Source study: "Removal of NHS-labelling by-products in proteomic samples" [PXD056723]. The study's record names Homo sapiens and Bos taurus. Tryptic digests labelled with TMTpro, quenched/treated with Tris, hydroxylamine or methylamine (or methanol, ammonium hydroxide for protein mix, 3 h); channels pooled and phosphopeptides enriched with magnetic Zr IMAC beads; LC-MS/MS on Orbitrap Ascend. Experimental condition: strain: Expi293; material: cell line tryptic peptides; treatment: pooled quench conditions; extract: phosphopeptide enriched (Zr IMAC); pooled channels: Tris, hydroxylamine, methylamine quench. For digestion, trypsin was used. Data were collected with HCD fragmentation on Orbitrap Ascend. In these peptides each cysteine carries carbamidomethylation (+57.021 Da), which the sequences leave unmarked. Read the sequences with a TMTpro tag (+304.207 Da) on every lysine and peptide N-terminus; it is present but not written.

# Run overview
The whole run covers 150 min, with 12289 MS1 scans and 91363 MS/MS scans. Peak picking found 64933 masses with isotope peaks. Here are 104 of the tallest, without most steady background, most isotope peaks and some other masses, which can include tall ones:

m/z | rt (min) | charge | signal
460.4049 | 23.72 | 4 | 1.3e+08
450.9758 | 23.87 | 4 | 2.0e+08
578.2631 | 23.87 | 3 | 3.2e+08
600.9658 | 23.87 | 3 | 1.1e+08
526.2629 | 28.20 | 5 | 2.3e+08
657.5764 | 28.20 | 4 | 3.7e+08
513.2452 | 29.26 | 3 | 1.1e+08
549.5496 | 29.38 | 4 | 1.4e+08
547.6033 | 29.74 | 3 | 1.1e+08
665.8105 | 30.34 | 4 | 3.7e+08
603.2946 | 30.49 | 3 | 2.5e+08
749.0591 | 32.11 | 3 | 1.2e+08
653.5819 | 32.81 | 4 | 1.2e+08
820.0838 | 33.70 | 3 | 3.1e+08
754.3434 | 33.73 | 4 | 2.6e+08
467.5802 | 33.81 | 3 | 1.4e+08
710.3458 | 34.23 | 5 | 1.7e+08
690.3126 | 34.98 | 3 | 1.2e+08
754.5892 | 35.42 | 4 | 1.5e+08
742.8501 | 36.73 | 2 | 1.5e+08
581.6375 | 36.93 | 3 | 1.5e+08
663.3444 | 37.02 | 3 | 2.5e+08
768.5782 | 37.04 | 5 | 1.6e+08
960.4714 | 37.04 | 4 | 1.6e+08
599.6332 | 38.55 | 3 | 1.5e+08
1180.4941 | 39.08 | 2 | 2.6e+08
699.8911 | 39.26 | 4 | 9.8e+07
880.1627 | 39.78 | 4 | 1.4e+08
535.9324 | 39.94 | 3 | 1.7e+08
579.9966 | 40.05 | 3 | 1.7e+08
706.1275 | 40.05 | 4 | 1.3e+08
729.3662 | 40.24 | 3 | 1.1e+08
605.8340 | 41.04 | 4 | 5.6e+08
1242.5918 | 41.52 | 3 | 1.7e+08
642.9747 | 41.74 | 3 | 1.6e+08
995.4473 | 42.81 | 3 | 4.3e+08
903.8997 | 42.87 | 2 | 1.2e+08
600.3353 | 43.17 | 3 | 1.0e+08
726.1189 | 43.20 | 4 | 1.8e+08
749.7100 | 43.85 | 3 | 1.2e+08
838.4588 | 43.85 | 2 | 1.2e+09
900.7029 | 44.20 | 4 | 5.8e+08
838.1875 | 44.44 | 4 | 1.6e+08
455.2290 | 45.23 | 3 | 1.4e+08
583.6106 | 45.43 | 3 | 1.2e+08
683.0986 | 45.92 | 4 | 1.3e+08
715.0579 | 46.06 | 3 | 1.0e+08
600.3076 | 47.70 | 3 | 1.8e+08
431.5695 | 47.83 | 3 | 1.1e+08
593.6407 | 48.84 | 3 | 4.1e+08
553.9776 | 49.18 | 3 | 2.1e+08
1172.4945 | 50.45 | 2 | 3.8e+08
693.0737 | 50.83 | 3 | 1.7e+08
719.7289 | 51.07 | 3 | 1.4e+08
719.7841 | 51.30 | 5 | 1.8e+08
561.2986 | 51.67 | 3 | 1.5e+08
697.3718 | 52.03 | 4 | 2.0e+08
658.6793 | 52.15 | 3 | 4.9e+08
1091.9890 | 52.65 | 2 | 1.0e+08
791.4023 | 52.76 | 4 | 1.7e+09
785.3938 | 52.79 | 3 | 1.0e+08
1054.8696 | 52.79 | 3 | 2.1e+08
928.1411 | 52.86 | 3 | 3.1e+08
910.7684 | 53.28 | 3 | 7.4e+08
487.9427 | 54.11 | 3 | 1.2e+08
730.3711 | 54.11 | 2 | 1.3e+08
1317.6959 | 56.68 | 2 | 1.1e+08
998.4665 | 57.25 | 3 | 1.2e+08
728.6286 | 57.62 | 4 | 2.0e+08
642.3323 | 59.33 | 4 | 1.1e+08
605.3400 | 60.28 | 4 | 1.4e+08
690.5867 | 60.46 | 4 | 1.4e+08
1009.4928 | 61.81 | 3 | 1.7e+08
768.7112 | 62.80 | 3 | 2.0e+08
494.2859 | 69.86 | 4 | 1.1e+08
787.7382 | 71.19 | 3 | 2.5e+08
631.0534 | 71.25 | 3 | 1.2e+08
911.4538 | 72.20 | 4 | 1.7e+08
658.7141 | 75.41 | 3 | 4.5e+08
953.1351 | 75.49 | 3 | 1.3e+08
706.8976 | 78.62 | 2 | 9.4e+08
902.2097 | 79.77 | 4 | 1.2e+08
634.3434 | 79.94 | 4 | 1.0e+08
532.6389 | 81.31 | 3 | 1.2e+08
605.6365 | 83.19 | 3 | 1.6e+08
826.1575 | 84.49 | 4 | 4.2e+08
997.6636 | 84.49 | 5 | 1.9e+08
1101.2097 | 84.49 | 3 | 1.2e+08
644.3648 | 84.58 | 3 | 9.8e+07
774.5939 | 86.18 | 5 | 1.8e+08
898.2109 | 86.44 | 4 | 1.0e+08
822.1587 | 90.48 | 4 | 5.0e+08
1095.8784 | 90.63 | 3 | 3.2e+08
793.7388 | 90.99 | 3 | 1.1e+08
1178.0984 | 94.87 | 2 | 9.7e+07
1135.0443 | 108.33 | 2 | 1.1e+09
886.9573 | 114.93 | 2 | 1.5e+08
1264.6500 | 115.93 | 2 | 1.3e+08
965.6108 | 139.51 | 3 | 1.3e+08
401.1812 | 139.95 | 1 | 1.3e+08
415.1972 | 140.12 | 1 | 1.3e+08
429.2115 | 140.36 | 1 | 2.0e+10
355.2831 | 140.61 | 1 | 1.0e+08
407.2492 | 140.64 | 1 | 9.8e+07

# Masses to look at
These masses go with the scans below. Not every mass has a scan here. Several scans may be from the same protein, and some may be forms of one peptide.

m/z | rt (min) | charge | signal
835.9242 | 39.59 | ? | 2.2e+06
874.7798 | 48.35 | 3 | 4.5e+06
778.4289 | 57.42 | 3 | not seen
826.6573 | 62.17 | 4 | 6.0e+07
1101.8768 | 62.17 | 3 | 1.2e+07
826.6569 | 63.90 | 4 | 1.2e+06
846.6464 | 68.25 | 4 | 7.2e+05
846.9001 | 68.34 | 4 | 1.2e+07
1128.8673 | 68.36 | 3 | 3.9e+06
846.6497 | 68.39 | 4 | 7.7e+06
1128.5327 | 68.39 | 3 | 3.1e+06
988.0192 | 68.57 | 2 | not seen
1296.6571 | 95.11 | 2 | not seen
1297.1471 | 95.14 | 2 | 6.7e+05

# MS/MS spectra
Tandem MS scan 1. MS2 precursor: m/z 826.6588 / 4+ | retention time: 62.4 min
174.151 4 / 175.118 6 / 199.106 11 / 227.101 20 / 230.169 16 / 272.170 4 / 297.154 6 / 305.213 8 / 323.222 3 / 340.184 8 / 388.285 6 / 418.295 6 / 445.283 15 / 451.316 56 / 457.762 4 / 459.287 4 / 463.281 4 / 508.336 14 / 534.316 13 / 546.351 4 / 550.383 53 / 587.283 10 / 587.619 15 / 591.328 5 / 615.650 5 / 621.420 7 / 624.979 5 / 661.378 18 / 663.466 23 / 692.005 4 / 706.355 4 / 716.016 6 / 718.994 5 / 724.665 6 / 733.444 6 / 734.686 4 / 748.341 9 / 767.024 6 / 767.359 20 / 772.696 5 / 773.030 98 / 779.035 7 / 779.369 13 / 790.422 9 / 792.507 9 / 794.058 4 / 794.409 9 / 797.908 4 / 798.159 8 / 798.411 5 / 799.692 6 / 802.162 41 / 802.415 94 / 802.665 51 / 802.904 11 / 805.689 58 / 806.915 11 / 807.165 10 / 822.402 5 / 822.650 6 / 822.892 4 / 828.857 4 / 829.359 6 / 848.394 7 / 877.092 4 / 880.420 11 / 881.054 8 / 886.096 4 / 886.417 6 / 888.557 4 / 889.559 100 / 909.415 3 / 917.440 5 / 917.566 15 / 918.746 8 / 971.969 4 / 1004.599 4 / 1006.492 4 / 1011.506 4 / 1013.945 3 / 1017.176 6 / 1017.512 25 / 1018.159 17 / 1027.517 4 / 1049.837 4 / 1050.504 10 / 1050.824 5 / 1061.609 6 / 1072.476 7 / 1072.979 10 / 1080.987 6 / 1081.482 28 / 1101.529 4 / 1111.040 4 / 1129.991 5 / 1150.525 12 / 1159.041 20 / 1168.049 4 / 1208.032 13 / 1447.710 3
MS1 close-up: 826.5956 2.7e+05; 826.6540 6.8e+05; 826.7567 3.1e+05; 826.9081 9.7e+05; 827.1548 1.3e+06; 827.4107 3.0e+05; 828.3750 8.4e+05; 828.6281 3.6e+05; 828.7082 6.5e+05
Potential peptides:
#1 LGADESEEEGRRGS[Phospho]LSNAGDPEIVK [tentative, 45%]
#2 LGADES[Phospho]EEEGRRGSLSNAGDPEIVK [tentative, 45%]
#3 LGADESEEEGRRGSLS[Phospho]NAGDPEIVK [speculative, 10%]
The peaks do not settle the modification site.
Source protein: Nardilysin (NRDC, O43847)
Ion assignments (first sequence): 199.106 internal PE-CO | 227.101 internal PE | 305.213 intact tag | 340.184 internal PEI | 418.295 b1 | 445.283 y5(2+) | 451.316 y1 | 546.351 b3 | 550.383 y2 | 661.378 b4 | 663.466 y3 | 724.665 b17(3+) | 748.341 b18(3+) | 790.422 b5 | 792.507 y4 | 802.162 p-H3PO4(4+) | 802.415 p-H3PO4(4+) 13C | 802.665 p-H3PO4(4+) 13C2 | 805.689 b20(3+) | 822.402 p-NH3(4+) | 822.650 p-NH3(4+) 13C | 880.420 b14-H3PO4(2+) | 881.054 b22(3+) | 889.559 y5 | 918.746 b23(3+) | 1006.492 b7 | 1061.609 y7 | 1101.529 b19-H3PO4(2+) | 1150.525 b19(2+) | 1159.041 b20-H3PO4(2+) | 1208.032 b20(2+)

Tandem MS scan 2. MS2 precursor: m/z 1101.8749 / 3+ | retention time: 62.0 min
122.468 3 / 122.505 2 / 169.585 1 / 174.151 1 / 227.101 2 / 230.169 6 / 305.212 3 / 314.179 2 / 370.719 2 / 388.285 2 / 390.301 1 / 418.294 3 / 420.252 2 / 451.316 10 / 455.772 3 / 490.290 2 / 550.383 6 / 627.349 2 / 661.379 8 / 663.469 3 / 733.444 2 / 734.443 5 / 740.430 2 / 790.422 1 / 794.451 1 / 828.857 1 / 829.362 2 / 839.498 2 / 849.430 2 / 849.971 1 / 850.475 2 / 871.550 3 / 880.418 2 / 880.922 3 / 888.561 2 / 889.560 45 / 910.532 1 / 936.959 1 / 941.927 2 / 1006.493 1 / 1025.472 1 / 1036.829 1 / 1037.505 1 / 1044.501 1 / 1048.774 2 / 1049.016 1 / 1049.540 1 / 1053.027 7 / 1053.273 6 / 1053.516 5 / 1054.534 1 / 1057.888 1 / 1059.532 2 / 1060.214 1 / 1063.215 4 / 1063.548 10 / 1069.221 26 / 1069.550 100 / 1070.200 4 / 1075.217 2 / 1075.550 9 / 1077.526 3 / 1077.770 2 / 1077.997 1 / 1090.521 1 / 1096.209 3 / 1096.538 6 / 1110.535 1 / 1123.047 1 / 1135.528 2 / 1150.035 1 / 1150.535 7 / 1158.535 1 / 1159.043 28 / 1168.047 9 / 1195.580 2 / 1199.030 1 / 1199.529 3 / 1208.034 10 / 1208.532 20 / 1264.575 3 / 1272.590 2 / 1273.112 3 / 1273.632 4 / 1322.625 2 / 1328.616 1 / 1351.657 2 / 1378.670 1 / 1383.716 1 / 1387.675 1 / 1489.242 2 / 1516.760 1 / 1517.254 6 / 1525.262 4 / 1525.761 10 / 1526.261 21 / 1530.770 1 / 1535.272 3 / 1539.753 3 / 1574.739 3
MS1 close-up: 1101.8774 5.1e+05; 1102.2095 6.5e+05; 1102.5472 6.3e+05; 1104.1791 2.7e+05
Potential peptides:
#1 LGADESEEEGRRGS[Phospho]LSNAGDPEIVK [good, 95%]
#2 LGADESEEEGRRGSLS[Phospho]NAGDPEIVK [speculative, 5%]
The peaks do not settle the modification site.
Source protein: Nardilysin (NRDC, O43847)
Ion assignments (first sequence): 305.212 intact tag | 390.301 a1 | 418.294 b1 | 451.316 y1 | 550.383 y2 | 661.379 b4 | 663.469 y3 | 790.422 b5 | 871.550 y5-H2O | 880.418 b14-H3PO4(2+) | 880.922 b14-H3PO4(2+) 13C | 889.560 y5 | 936.959 b15-H3PO4(2+) | 1006.493 b7 | 1037.505 b17-H3PO4(2+) | 1069.221 p-H3PO4(3+) | 1135.528 b8 | 1159.043 b20-H3PO4(2+) | 1199.030 b20-H2O(2+) | 1199.529 b20-H2O(2+) 13C | 1208.034 b20(2+) | 1208.532 b20(2+) 13C | 1264.575 b9

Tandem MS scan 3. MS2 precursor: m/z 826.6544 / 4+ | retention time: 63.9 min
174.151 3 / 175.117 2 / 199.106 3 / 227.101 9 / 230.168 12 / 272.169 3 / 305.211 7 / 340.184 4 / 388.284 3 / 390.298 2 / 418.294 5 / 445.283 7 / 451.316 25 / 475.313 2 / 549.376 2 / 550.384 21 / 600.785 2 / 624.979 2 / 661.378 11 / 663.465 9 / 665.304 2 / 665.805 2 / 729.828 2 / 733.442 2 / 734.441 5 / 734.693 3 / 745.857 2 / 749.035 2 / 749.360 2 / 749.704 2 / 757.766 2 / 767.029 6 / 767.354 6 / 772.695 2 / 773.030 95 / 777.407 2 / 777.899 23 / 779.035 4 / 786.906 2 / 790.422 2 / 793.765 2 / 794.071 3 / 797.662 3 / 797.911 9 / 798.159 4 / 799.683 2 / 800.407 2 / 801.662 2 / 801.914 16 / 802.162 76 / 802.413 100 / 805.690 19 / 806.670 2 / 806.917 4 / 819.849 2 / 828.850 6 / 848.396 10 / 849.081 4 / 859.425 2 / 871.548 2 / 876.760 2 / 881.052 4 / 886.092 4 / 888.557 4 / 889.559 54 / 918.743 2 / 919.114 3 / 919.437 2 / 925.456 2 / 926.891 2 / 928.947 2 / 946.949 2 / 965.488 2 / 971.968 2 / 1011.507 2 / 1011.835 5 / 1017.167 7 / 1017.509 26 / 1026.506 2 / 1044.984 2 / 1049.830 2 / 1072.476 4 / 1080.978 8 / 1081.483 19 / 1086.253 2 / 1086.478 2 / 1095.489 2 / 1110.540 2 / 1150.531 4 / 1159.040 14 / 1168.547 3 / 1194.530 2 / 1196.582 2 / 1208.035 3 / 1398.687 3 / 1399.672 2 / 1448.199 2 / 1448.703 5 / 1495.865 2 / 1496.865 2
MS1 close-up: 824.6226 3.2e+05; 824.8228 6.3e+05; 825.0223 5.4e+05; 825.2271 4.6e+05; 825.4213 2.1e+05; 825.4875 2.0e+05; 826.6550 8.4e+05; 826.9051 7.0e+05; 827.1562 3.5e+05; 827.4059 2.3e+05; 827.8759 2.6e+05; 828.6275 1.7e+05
Potential peptides:
#1 LGADES[Phospho]EEEGRRGSLSNAGDPEIVK [tentative, 45%]
#2 LGADESEEEGRRGS[Phospho]LSNAGDPEIVK [speculative, 25%]
#3 LGADESEEEGRRGSLS[Phospho]NAGDPEIVK [speculative, 20%]
The peaks do not settle the modification site.
Source protein: Nardilysin (NRDC, O43847)
Ion assignments (first sequence): 305.211 intact tag | 340.184 internal PEI | 390.298 a1 | 418.294 b1 | 445.283 y5(2+) | 451.316 y1 | 475.313 b2 | 550.384 y2 | 661.378 b4 | 663.465 y3 | 767.354 b19(3+) | 790.422 b5 | 802.162 p-H3PO4(4+) | 802.413 p-H3PO4(4+) 13C | 805.690 b20(3+) | 871.548 y5-H2O | 881.052 b22(3+) | 889.559 y5 | 918.743 b23(3+) | 1150.531 b19(2+) | 1159.040 b20-H3PO4(2+) | 1208.035 b20(2+)

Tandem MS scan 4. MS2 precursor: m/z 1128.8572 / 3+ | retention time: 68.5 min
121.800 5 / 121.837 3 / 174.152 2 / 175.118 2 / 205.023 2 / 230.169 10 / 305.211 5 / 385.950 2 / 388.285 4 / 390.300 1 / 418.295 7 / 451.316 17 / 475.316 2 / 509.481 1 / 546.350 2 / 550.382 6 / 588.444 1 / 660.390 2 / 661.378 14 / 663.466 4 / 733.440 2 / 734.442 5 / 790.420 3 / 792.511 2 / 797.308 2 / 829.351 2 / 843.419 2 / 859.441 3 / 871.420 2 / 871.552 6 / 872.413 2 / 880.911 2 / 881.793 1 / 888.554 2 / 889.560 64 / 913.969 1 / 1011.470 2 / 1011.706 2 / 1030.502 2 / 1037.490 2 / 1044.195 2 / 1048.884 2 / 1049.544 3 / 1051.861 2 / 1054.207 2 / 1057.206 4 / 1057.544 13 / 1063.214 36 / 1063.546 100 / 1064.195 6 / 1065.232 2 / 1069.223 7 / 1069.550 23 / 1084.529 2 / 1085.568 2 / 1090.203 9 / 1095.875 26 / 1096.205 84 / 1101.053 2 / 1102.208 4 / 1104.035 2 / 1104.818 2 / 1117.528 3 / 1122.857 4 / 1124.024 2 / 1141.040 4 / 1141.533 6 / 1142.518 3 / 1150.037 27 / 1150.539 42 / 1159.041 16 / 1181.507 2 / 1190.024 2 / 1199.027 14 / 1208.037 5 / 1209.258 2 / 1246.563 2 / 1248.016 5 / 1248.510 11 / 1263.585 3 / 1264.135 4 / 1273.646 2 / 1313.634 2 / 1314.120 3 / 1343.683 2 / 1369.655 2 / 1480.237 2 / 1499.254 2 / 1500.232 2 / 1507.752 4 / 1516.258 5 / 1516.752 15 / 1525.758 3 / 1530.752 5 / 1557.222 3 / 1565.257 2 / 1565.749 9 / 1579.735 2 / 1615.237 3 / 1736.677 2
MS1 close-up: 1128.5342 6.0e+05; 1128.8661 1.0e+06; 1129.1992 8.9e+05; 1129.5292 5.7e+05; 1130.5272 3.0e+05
Potential peptides:
#1 LGADES[Phospho]EEEGRRGSLS[Phospho]NAGDPEIVK at M+1 [tentative, 50%]
#2 LGADES[Phospho]EEEGRRGS[Phospho]LSNAGDPEIVK at M+1 [tentative, 45%]
The peaks do not settle the modification site.
Source protein: Nardilysin (NRDC, O43847)
Ion assignments (first sequence): 305.211 intact tag | 390.300 a1 | 418.295 b1 | 451.316 y1 | 475.316 b2 | 546.350 b3 | 550.382 y2 | 661.378 b4 | 663.466 y3 | 790.420 b5 | 792.511 y4 | 859.441 b6-H3PO4 | 871.552 y5-H2O | 889.560 y5 | 913.969 y14(2+) | 1095.875 p-H3PO4(3+) | 1096.205 p-H3PO4(3+) 13C | 1117.528 b8-H3PO4 | 1122.857 p-NH3(3+) | 1141.040 y18-NH3(2+) | 1141.533 y18-NH3(2+) 13C | 1199.027 b20-H3PO4(2+) | 1246.563 b9-H3PO4 | 1248.016 b20(2+) | 1248.510 b20(2+) 13C

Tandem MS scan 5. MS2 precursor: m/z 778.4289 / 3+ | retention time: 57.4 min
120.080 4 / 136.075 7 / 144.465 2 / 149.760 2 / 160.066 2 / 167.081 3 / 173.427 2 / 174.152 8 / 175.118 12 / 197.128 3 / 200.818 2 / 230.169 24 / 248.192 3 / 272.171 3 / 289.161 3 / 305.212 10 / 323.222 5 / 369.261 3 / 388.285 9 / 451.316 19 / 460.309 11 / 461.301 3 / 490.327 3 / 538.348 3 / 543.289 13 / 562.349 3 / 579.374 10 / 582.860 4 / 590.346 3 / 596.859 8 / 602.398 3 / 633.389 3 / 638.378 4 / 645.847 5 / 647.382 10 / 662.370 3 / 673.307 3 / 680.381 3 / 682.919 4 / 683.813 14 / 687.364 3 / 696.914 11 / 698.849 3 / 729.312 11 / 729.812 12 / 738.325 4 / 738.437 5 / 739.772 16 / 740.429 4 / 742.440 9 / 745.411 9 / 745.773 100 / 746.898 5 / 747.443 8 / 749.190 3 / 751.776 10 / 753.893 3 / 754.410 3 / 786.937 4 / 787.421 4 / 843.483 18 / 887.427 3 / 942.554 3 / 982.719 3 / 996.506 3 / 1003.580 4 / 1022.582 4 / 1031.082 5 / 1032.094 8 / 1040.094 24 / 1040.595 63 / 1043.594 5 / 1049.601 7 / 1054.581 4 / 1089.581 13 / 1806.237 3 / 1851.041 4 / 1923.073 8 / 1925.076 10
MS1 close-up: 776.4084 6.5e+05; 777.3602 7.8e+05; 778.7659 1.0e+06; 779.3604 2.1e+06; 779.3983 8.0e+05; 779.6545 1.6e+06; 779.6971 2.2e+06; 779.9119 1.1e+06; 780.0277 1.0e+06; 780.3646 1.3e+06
Potential peptides:
#1 KLS[Phospho]SGETVTYQK [good, 90%]
#2 KLSS[Phospho]GETVTYQK [speculative, 10%]
The peaks do not settle the modification site.
Source protein: Ubiquitin carboxyl-terminal hydrolase 45 (USP45, Q70EL2)
Ion assignments (first sequence): 136.075 imm(Y) | 305.212 intact tag | 369.261 b1(2+) | 451.316 y1 | 460.309 b3-H3PO4(2+) | 562.349 y2-NH3 | 579.374 y2 | 596.859 b6-H3PO4(2+) | 645.847 b6(2+) | 647.382 b7-H3PO4(2+) | 687.364 b7-H2O(2+) | 696.914 b8-H3PO4(2+) | 742.440 y3 | 745.773 p-H3PO4(3+) | 747.443 b9-H3PO4(2+) | 787.421 b9-H2O(2+) | 843.483 y4 | 942.554 y5 | 1043.594 y6

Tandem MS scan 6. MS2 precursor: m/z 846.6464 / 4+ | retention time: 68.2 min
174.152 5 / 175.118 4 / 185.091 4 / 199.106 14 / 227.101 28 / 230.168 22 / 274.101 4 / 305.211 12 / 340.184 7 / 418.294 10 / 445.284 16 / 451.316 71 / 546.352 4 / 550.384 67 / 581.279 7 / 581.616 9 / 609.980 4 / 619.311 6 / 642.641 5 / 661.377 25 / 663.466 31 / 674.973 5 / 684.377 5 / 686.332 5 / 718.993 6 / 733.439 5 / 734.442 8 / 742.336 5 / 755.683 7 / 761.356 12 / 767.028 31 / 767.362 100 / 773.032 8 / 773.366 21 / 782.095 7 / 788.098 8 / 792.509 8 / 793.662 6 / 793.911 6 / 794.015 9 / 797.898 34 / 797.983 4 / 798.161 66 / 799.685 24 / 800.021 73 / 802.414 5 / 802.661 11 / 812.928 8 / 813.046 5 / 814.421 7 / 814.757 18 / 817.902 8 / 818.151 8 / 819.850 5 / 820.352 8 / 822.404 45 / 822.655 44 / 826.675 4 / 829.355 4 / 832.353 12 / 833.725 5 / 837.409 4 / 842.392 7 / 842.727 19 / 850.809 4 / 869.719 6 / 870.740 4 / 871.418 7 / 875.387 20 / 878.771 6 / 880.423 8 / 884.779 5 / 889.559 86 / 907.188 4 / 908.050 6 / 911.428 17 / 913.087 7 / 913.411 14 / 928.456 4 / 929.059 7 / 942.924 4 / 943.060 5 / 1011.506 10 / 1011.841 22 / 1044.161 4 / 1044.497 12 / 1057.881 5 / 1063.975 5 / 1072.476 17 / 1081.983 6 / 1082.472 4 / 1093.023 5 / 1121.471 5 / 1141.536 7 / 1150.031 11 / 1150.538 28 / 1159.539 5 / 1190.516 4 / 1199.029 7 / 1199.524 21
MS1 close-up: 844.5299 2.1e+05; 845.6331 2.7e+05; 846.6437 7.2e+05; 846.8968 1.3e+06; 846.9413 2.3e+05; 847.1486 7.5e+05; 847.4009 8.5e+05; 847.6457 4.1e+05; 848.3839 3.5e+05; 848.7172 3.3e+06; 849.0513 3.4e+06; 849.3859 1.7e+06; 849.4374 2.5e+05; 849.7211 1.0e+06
Against scan 2, the neutral mass is about 79.95 Da heavier. Shared peaks include scan 2's b1, b4, y1, y2, y3 and y5.
Potential peptides:
#1 LGADES[Phospho]EEEGRRGSLS[Phospho]NAGDPEIVK [fair, 65%]
#2 LGADESEEEGRRGS[Phospho]LS[Phospho]NAGDPEIVK [speculative, 15%]
#3 LGADES[Phospho]EEEGRRGS[Phospho]LSNAGDPEIVK [speculative, 10%]
The peaks do not settle the modification site.
Source protein: Nardilysin (NRDC, O43847)
Ion assignments (first sequence): 305.211 intact tag | 340.184 internal PEI | 418.294 b1 | 445.284 y5(2+) | 451.316 y1 | 546.352 b3 | 550.384 y2 | 661.377 b4 | 663.466 y3 | 792.509 y4 | 842.392 p-NH3(4+) | 880.423 b14-H3PO4(2+) | 889.559 y5 | 1199.029 b20-H3PO4(2+)

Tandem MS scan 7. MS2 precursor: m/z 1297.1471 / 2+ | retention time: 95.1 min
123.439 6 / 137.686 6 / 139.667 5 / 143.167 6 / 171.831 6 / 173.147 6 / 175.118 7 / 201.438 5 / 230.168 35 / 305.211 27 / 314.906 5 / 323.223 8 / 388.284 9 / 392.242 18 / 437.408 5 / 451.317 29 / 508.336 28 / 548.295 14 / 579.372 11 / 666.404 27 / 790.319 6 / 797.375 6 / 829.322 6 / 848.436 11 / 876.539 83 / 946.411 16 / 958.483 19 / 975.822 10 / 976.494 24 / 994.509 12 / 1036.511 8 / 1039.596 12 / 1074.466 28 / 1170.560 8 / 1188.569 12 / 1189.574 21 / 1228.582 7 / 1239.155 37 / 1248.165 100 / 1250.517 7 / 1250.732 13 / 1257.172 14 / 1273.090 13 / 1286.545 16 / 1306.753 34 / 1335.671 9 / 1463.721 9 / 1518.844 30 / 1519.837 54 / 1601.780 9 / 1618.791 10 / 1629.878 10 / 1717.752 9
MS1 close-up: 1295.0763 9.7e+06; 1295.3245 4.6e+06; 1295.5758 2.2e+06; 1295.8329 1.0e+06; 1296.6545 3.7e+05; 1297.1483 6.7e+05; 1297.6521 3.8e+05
Potential peptides:
#1 SSS[Phospho]GSGVQPDGPLYPLSAGK at M+1 [tentative, 55%]
#2 SS[Phospho]SGSGVQPDGPLYPLSAGK at M+1 [speculative, 30%]
#3 SSSGS[Phospho]GVQPDGPLYPLSAGK at M+1 [speculative, 10%]
The peaks do not settle the modification site.
Source protein: Ubiquitin carboxyl-terminal hydrolase 45 (USP45, Q70EL2)
Ion assignments (first sequence): 305.211 intact tag | 392.242 b1 | 451.317 y1 | 508.336 y2 | 548.295 b3-H3PO4 | 579.372 y3 | 666.404 y4 | 790.319 b5 | 848.436 b7-H3PO4 | 876.539 y6 | 946.411 b7 | 976.494 b8-H3PO4 | 1039.596 y7 | 1074.466 b8 | 1188.569 b10-H3PO4 | 1189.574 b10-H3PO4 13C | 1286.545 b10 | 1306.753 y10 | 1518.844 y12 | 1519.837 y12 13C | 1618.791 b14-H3PO4

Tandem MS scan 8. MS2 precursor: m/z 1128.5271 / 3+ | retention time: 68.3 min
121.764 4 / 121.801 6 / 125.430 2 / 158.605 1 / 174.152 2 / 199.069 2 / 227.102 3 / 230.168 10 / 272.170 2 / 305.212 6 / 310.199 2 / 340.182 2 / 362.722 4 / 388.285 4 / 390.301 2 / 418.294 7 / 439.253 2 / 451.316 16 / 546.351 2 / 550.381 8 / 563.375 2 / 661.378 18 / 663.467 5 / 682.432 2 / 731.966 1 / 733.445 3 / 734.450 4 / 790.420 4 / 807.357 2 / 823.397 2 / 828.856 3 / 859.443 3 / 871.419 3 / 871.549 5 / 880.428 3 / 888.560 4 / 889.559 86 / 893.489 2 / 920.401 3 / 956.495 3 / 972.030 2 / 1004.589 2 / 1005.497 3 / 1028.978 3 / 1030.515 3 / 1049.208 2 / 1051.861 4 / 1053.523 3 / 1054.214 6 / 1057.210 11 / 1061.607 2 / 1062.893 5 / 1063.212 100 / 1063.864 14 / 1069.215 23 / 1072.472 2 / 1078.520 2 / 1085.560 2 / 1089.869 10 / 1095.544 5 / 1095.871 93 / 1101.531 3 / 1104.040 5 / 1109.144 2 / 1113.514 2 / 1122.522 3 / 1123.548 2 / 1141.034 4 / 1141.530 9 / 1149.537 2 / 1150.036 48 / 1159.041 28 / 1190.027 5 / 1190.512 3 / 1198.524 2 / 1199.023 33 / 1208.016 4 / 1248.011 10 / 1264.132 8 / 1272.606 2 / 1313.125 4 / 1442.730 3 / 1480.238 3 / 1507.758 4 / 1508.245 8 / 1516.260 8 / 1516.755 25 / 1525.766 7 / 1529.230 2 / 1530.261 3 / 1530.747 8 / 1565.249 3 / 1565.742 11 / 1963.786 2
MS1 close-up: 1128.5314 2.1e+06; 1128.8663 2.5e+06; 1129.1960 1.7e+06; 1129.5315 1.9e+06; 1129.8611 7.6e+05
Against scan 2, the neutral mass is about 79.96 Da heavier. Shared peaks include that scan's b1, b4, b5, y1, y2, y3 and y5. Moved by the same mass, divided by the ion's charge: that scan's b20(2+) to 1248.011.
Potential peptides:
#1 LGADES[Phospho]EEEGRRGS[Phospho]LSNAGDPEIVK [tentative, 50%]
#2 LGADES[Phospho]EEEGRRGSLS[Phospho]NAGDPEIVK [tentative, 40%]
#3 LGADESEEEGRRGS[Phospho]LS[Phospho]NAGDPEIVK [speculative, 10%]
The peaks do not settle the modification site.
Source protein: Nardilysin (NRDC, O43847)
Ion assignments (first sequence): 305.212 intact tag | 340.182 internal PEI | 390.301 a1 | 418.294 b1 | 439.253 internal PEIV | 451.316 y1 | 546.351 b3 | 550.381 y2 | 661.378 b4 | 663.467 y3 | 790.420 b5 | 859.443 b6-H3PO4 | 871.549 y5-H2O | 889.559 y5 | 920.401 b14-H3PO4(2+) | 1004.589 y6 | 1061.607 y7 | 1095.871 p-H3PO4(3+) | 1122.522 p-H2O(3+) | 1199.023 b20-H3PO4(2+) | 1248.011 b20(2+) | 1313.125 y21-H3PO4(2+)

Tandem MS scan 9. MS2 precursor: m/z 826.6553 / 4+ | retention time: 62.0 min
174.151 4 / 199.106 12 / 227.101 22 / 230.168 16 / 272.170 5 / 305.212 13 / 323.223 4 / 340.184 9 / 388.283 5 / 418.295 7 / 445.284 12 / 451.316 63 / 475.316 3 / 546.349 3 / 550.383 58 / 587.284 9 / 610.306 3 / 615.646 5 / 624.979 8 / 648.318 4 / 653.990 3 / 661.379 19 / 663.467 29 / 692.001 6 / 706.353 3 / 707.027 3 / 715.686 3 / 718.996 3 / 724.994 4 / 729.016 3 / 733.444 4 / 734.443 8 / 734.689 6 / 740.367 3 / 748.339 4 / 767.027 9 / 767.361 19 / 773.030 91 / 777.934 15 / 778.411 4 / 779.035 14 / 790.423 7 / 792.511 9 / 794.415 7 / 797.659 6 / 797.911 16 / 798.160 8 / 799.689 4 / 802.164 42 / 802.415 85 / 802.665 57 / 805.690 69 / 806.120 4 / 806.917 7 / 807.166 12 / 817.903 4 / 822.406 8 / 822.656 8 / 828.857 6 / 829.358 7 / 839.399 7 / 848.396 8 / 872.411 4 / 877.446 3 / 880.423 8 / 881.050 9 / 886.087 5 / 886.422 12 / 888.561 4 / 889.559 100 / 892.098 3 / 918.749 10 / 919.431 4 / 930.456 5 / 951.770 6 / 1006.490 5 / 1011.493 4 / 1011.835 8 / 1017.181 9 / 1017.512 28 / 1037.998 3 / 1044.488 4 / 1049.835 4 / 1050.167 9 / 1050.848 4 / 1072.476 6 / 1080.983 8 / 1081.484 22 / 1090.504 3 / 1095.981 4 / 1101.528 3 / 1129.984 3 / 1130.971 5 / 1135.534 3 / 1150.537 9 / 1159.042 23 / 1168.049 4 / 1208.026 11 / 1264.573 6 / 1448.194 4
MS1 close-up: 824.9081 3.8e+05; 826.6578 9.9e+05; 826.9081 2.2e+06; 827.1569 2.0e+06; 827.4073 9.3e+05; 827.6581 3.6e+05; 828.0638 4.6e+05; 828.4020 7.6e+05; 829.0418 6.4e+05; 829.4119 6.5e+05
The same neutral mass as scan 2, at another charge and at about the same time. The peaks in common include scan 2's b7, b8, b9, b20(2+), y1, y2, y3 and y5.
Potential peptides:
#1 LGADESEEEGRRGS[Phospho]LSNAGDPEIVK [good, 85%]
#2 LGADESEEEGRRGSLS[Phospho]NAGDPEIVK [speculative, 10%]
The peaks do not settle the modification site.
Source protein: Nardilysin (NRDC, O43847)
Ion assignments (first sequence): 199.106 internal PE-CO | 227.101 internal PE | 305.212 intact tag | 340.184 internal PEI | 418.295 b1 | 445.284 y5(2+) | 451.316 y1 | 475.316 b2 | 546.349 b3 | 550.383 y2 | 661.379 b4 | 663.467 y3 | 748.339 b18(3+) | 790.423 b5 | 792.511 y4 | 802.164 p-H3PO4(4+) | 802.415 p-H3PO4(4+) 13C | 802.665 p-H3PO4(4+) 13C2 | 805.690 b20(3+) | 822.406 p-NH3(4+) | 822.656 p-NH3(4+) 13C | 877.446 b6 | 880.423 b14-H3PO4(2+) | 881.050 b22(3+) | 889.559 y5 | 918.749 b23(3+) | 951.770 b24(3+) | 1006.490 b7 | 1101.528 b19-H3PO4(2+) | 1135.534 b8 | 1159.042 b20-H3PO4(2+) | 1208.026 b20(2+) | 1264.573 b9

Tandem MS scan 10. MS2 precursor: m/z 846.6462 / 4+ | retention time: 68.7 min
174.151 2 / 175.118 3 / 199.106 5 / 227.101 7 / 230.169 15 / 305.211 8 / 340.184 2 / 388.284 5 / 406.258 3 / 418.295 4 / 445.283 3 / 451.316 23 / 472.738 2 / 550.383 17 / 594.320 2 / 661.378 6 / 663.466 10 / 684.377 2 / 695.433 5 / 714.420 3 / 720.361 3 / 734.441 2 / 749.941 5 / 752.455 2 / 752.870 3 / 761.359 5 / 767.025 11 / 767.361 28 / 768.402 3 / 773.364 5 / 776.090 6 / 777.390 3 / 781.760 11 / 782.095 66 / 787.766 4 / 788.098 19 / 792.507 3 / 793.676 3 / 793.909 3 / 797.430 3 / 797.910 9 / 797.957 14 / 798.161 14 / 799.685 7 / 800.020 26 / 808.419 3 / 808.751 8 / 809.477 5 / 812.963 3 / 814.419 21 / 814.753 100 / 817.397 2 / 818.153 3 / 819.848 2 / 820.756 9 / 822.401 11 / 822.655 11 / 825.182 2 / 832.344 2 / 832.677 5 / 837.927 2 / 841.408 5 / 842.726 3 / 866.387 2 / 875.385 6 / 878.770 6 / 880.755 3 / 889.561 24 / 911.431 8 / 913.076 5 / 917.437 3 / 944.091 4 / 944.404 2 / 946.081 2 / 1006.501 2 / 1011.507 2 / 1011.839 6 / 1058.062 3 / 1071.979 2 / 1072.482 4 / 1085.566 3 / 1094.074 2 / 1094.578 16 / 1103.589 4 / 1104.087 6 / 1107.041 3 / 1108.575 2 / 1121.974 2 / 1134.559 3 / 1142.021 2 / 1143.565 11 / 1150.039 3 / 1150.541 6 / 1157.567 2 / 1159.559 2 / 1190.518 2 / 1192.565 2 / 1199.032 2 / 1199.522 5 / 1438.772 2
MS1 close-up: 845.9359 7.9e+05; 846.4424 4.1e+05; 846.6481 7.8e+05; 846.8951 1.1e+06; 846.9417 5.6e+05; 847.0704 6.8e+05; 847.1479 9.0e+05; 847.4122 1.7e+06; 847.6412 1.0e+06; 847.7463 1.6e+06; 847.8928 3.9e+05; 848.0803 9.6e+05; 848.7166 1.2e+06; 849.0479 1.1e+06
Compared with scan 2, the neutral mass is about 79.95 Da heavier. Recurring here: scan 2's b1, b4, b7, y1, y2, y3 and y5.
Potential peptides:
#1 LGADESEEEGRRGS[Phospho]LS[Phospho]NAGDPEIVK [fair, 75%]
#2 LGADES[Phospho]EEEGRRGS[Phospho]LSNAGDPEIVK [speculative, 10%]
#3 LGADES[Phospho]EEEGRRGSLS[Phospho]NAGDPEIVK [speculative, 5%]
The peaks do not settle the modification site.
Source protein: Nardilysin (NRDC, O43847)
Ion assignments (first sequence): 305.211 intact tag | 418.295 b1 | 445.283 y5(2+) | 451.316 y1 | 550.383 y2 | 661.378 b4 | 663.466 y3 | 792.507 y4 | 817.397 b12(2+) | 832.344 b20(3+) | 832.677 b20(3+) 13C | 889.561 y5 | 1006.501 b7 | 1199.032 b20-H3PO4(2+)

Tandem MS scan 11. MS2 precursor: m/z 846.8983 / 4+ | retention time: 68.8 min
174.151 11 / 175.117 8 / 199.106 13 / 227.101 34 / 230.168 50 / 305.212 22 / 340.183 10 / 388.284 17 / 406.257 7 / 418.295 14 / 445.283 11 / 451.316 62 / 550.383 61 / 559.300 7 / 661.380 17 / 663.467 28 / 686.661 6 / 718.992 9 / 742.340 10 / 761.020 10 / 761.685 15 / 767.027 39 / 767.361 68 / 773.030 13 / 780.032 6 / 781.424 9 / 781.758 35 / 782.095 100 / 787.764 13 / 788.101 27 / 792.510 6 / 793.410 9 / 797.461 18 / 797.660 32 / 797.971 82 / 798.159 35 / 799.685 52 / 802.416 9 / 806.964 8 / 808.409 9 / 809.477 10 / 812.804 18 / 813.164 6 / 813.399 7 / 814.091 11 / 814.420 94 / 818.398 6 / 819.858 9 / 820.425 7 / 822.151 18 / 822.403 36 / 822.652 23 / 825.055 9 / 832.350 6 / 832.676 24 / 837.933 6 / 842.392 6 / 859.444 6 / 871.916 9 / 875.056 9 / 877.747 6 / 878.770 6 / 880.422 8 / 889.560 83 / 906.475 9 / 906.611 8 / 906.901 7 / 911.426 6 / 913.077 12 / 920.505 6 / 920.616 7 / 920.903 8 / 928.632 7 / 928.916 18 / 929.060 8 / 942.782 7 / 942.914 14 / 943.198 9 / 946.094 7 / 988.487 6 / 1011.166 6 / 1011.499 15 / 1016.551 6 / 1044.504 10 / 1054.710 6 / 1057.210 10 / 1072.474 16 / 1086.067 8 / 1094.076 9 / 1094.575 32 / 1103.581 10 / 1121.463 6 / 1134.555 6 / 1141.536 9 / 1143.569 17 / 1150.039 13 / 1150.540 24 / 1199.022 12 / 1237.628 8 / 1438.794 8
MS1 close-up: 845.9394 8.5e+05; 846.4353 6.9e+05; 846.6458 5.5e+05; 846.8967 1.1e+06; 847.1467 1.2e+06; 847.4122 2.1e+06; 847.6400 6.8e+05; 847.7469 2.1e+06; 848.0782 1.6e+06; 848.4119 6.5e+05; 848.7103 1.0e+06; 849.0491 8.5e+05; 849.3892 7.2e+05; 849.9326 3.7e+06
Potential peptides:
#1 LGADES[Phospho]EEEGRRGSLS[Phospho]NAGDPEIVK at M+1 [fair, 75%]
#2 LGADESEEEGRRGS[Phospho]LS[Phospho]NAGDPEIVK at M+1 [speculative, 15%]
#3 LGADES[Phospho]EEEGRRGS[Phospho]LSNAGDPEIVK at M+1 [speculative, 10%]
The peaks do not settle the modification site.
Source protein: Nardilysin (NRDC, O43847)
Ion assignments (first sequence): 305.212 intact tag | 340.183 internal PEI | 418.295 b1 | 445.283 y5(2+) | 451.316 y1 | 550.383 y2 | 661.380 b4 | 663.467 y3 | 792.510 y4 | 822.151 p-H3PO4(4+) | 822.403 p-H3PO4(4+) 13C | 822.652 p-H3PO4(4+) 13C2 | 832.350 b20(3+) | 842.392 p-NH3(4+) | 859.444 b6-H3PO4 | 880.422 b14-H3PO4(2+) | 889.560 y5 | 920.903 b14-NH3(2+) | 988.487 b7-H3PO4 | 1199.022 b20-H3PO4(2+)

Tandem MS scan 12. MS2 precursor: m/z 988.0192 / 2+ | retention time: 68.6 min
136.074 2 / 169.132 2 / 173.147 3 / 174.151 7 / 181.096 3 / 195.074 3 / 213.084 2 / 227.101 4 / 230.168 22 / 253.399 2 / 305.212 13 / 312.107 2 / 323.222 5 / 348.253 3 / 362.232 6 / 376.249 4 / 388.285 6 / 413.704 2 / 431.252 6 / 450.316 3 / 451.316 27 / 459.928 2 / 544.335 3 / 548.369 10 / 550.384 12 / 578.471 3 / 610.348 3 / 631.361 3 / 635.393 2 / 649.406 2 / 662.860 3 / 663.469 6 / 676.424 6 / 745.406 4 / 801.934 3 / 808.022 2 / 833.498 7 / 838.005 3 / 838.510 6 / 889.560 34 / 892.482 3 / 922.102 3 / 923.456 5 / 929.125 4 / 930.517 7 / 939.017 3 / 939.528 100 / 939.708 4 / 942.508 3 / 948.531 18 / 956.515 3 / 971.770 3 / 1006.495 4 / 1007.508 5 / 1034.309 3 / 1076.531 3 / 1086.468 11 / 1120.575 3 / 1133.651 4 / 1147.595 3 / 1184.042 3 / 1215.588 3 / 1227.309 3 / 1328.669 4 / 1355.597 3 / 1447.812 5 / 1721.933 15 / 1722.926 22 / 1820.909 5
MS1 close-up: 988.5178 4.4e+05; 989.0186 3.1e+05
Compared with scan 9, the neutral mass is about 1328.57 Da lighter. Shared peaks include scan 9's y1, y2, y3 and y5.
Potential peptides:
#1 GS[Phospho]LSNAGDPEIVK [good, 85%]
#2 GSLS[Phospho]NAGDPEIVK [speculative, 10%]
The peaks do not settle the modification site.
Source protein: Nardilysin (NRDC, O43847)
Ion assignments (first sequence): 305.212 intact tag | 362.232 b1 | 431.252 b2-H3PO4 | 451.316 y1 | 544.335 b3-H3PO4 | 550.384 y2 | 631.361 b4-H3PO4 | 663.469 y3 | 745.406 b5-H3PO4 | 889.560 y5 | 1086.468 b8

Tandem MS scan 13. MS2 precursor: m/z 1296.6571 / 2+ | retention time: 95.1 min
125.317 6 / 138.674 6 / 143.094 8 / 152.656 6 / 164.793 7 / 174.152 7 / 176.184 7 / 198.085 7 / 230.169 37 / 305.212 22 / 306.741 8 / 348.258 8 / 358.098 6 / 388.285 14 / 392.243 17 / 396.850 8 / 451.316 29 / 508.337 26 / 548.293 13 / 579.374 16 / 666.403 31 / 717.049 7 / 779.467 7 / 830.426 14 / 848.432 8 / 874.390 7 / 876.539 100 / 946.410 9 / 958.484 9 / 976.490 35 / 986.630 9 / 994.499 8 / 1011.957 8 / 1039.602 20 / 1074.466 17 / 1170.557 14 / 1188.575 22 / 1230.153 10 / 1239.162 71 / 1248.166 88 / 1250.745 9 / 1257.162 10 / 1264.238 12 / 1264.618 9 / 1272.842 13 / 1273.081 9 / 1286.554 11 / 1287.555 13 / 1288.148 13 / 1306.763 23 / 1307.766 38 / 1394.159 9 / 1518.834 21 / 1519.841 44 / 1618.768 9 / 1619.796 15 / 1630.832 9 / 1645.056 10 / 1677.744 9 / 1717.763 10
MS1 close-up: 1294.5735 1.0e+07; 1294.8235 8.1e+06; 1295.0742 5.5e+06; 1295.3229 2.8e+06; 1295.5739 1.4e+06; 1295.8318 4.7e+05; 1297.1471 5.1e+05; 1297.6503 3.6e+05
Potential peptides:
#1 SSS[Phospho]GSGVQPDGPLYPLSAGK [speculative, 35%]
#2 SSSGS[Phospho]GVQPDGPLYPLSAGK [speculative, 35%]
#3 SS[Phospho]SGSGVQPDGPLYPLSAGK [speculative, 25%]
The peaks do not settle the modification site.
Source protein: Ubiquitin carboxyl-terminal hydrolase 45 (USP45, Q70EL2)
Ion assignments (first sequence): 305.212 intact tag | 392.243 b1 | 451.316 y1 | 508.337 y2 | 548.293 b3-H3PO4 | 579.374 y3 | 666.403 y4 | 848.432 b7-H3PO4 | 876.539 y6 | 946.410 b7 | 976.490 b8-H3PO4 | 1039.602 y7 | 1074.466 b8 | 1188.575 b10-H3PO4 | 1286.554 b10 | 1287.555 b10 13C | 1288.148 p-NH3(2+) | 1306.763 y10 | 1518.834 y12

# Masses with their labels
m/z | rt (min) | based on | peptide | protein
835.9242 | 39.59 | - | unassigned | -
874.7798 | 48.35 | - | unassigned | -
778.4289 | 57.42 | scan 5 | KLS[Phospho]SGETVTYQK (site uncertain) | USP45
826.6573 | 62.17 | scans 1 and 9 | LGADESEEEGRRGS[Phospho]LSNAGDPEIVK (site uncertain) | NRDC
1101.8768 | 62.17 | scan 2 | LGADESEEEGRRGS[Phospho]LSNAGDPEIVK (site uncertain) | NRDC
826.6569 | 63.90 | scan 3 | LGADES[Phospho]EEEGRRGSLSNAGDPEIVK (site uncertain) | NRDC
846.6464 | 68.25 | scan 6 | LGADES[Phospho]EEEGRRGSLS[Phospho]NAGDPEIVK (site uncertain) | NRDC
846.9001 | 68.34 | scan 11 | LGADES[Phospho]EEEGRRGSLS[Phospho]NAGDPEIVK at M+1 (site uncertain) | NRDC
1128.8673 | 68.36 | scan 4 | LGADES[Phospho]EEEGRRGSLS[Phospho]NAGDPEIVK at M+1 (site uncertain) | NRDC
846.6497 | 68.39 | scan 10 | LGADESEEEGRRGS[Phospho]LS[Phospho]NAGDPEIVK (site uncertain) | NRDC
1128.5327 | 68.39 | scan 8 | LGADES[Phospho]EEEGRRGS[Phospho]LSNAGDPEIVK (site uncertain) | NRDC
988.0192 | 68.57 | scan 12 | GS[Phospho]LSNAGDPEIVK (site uncertain) | NRDC
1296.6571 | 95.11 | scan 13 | SSS[Phospho]GSGVQPDGPLYPLSAGK (site uncertain) | USP45
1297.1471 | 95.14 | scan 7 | SSS[Phospho]GSGVQPDGPLYPLSAGK at M+1 (site uncertain) | USP45

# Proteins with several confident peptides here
- Scans 1, 2, 3, 4, 6, 8, 9, 10, 11 and 12: 2 peptides of Nardilysin (NRDC, O43847). These scans cover residues 81-105 of its 1151 residues.
- Scans 5, 7 and 13: 2 peptides of Ubiquitin carboxyl-terminal hydrolase 45 (USP45, Q70EL2). These scans cover residues 448-459 and 522-541 of its 814 residues.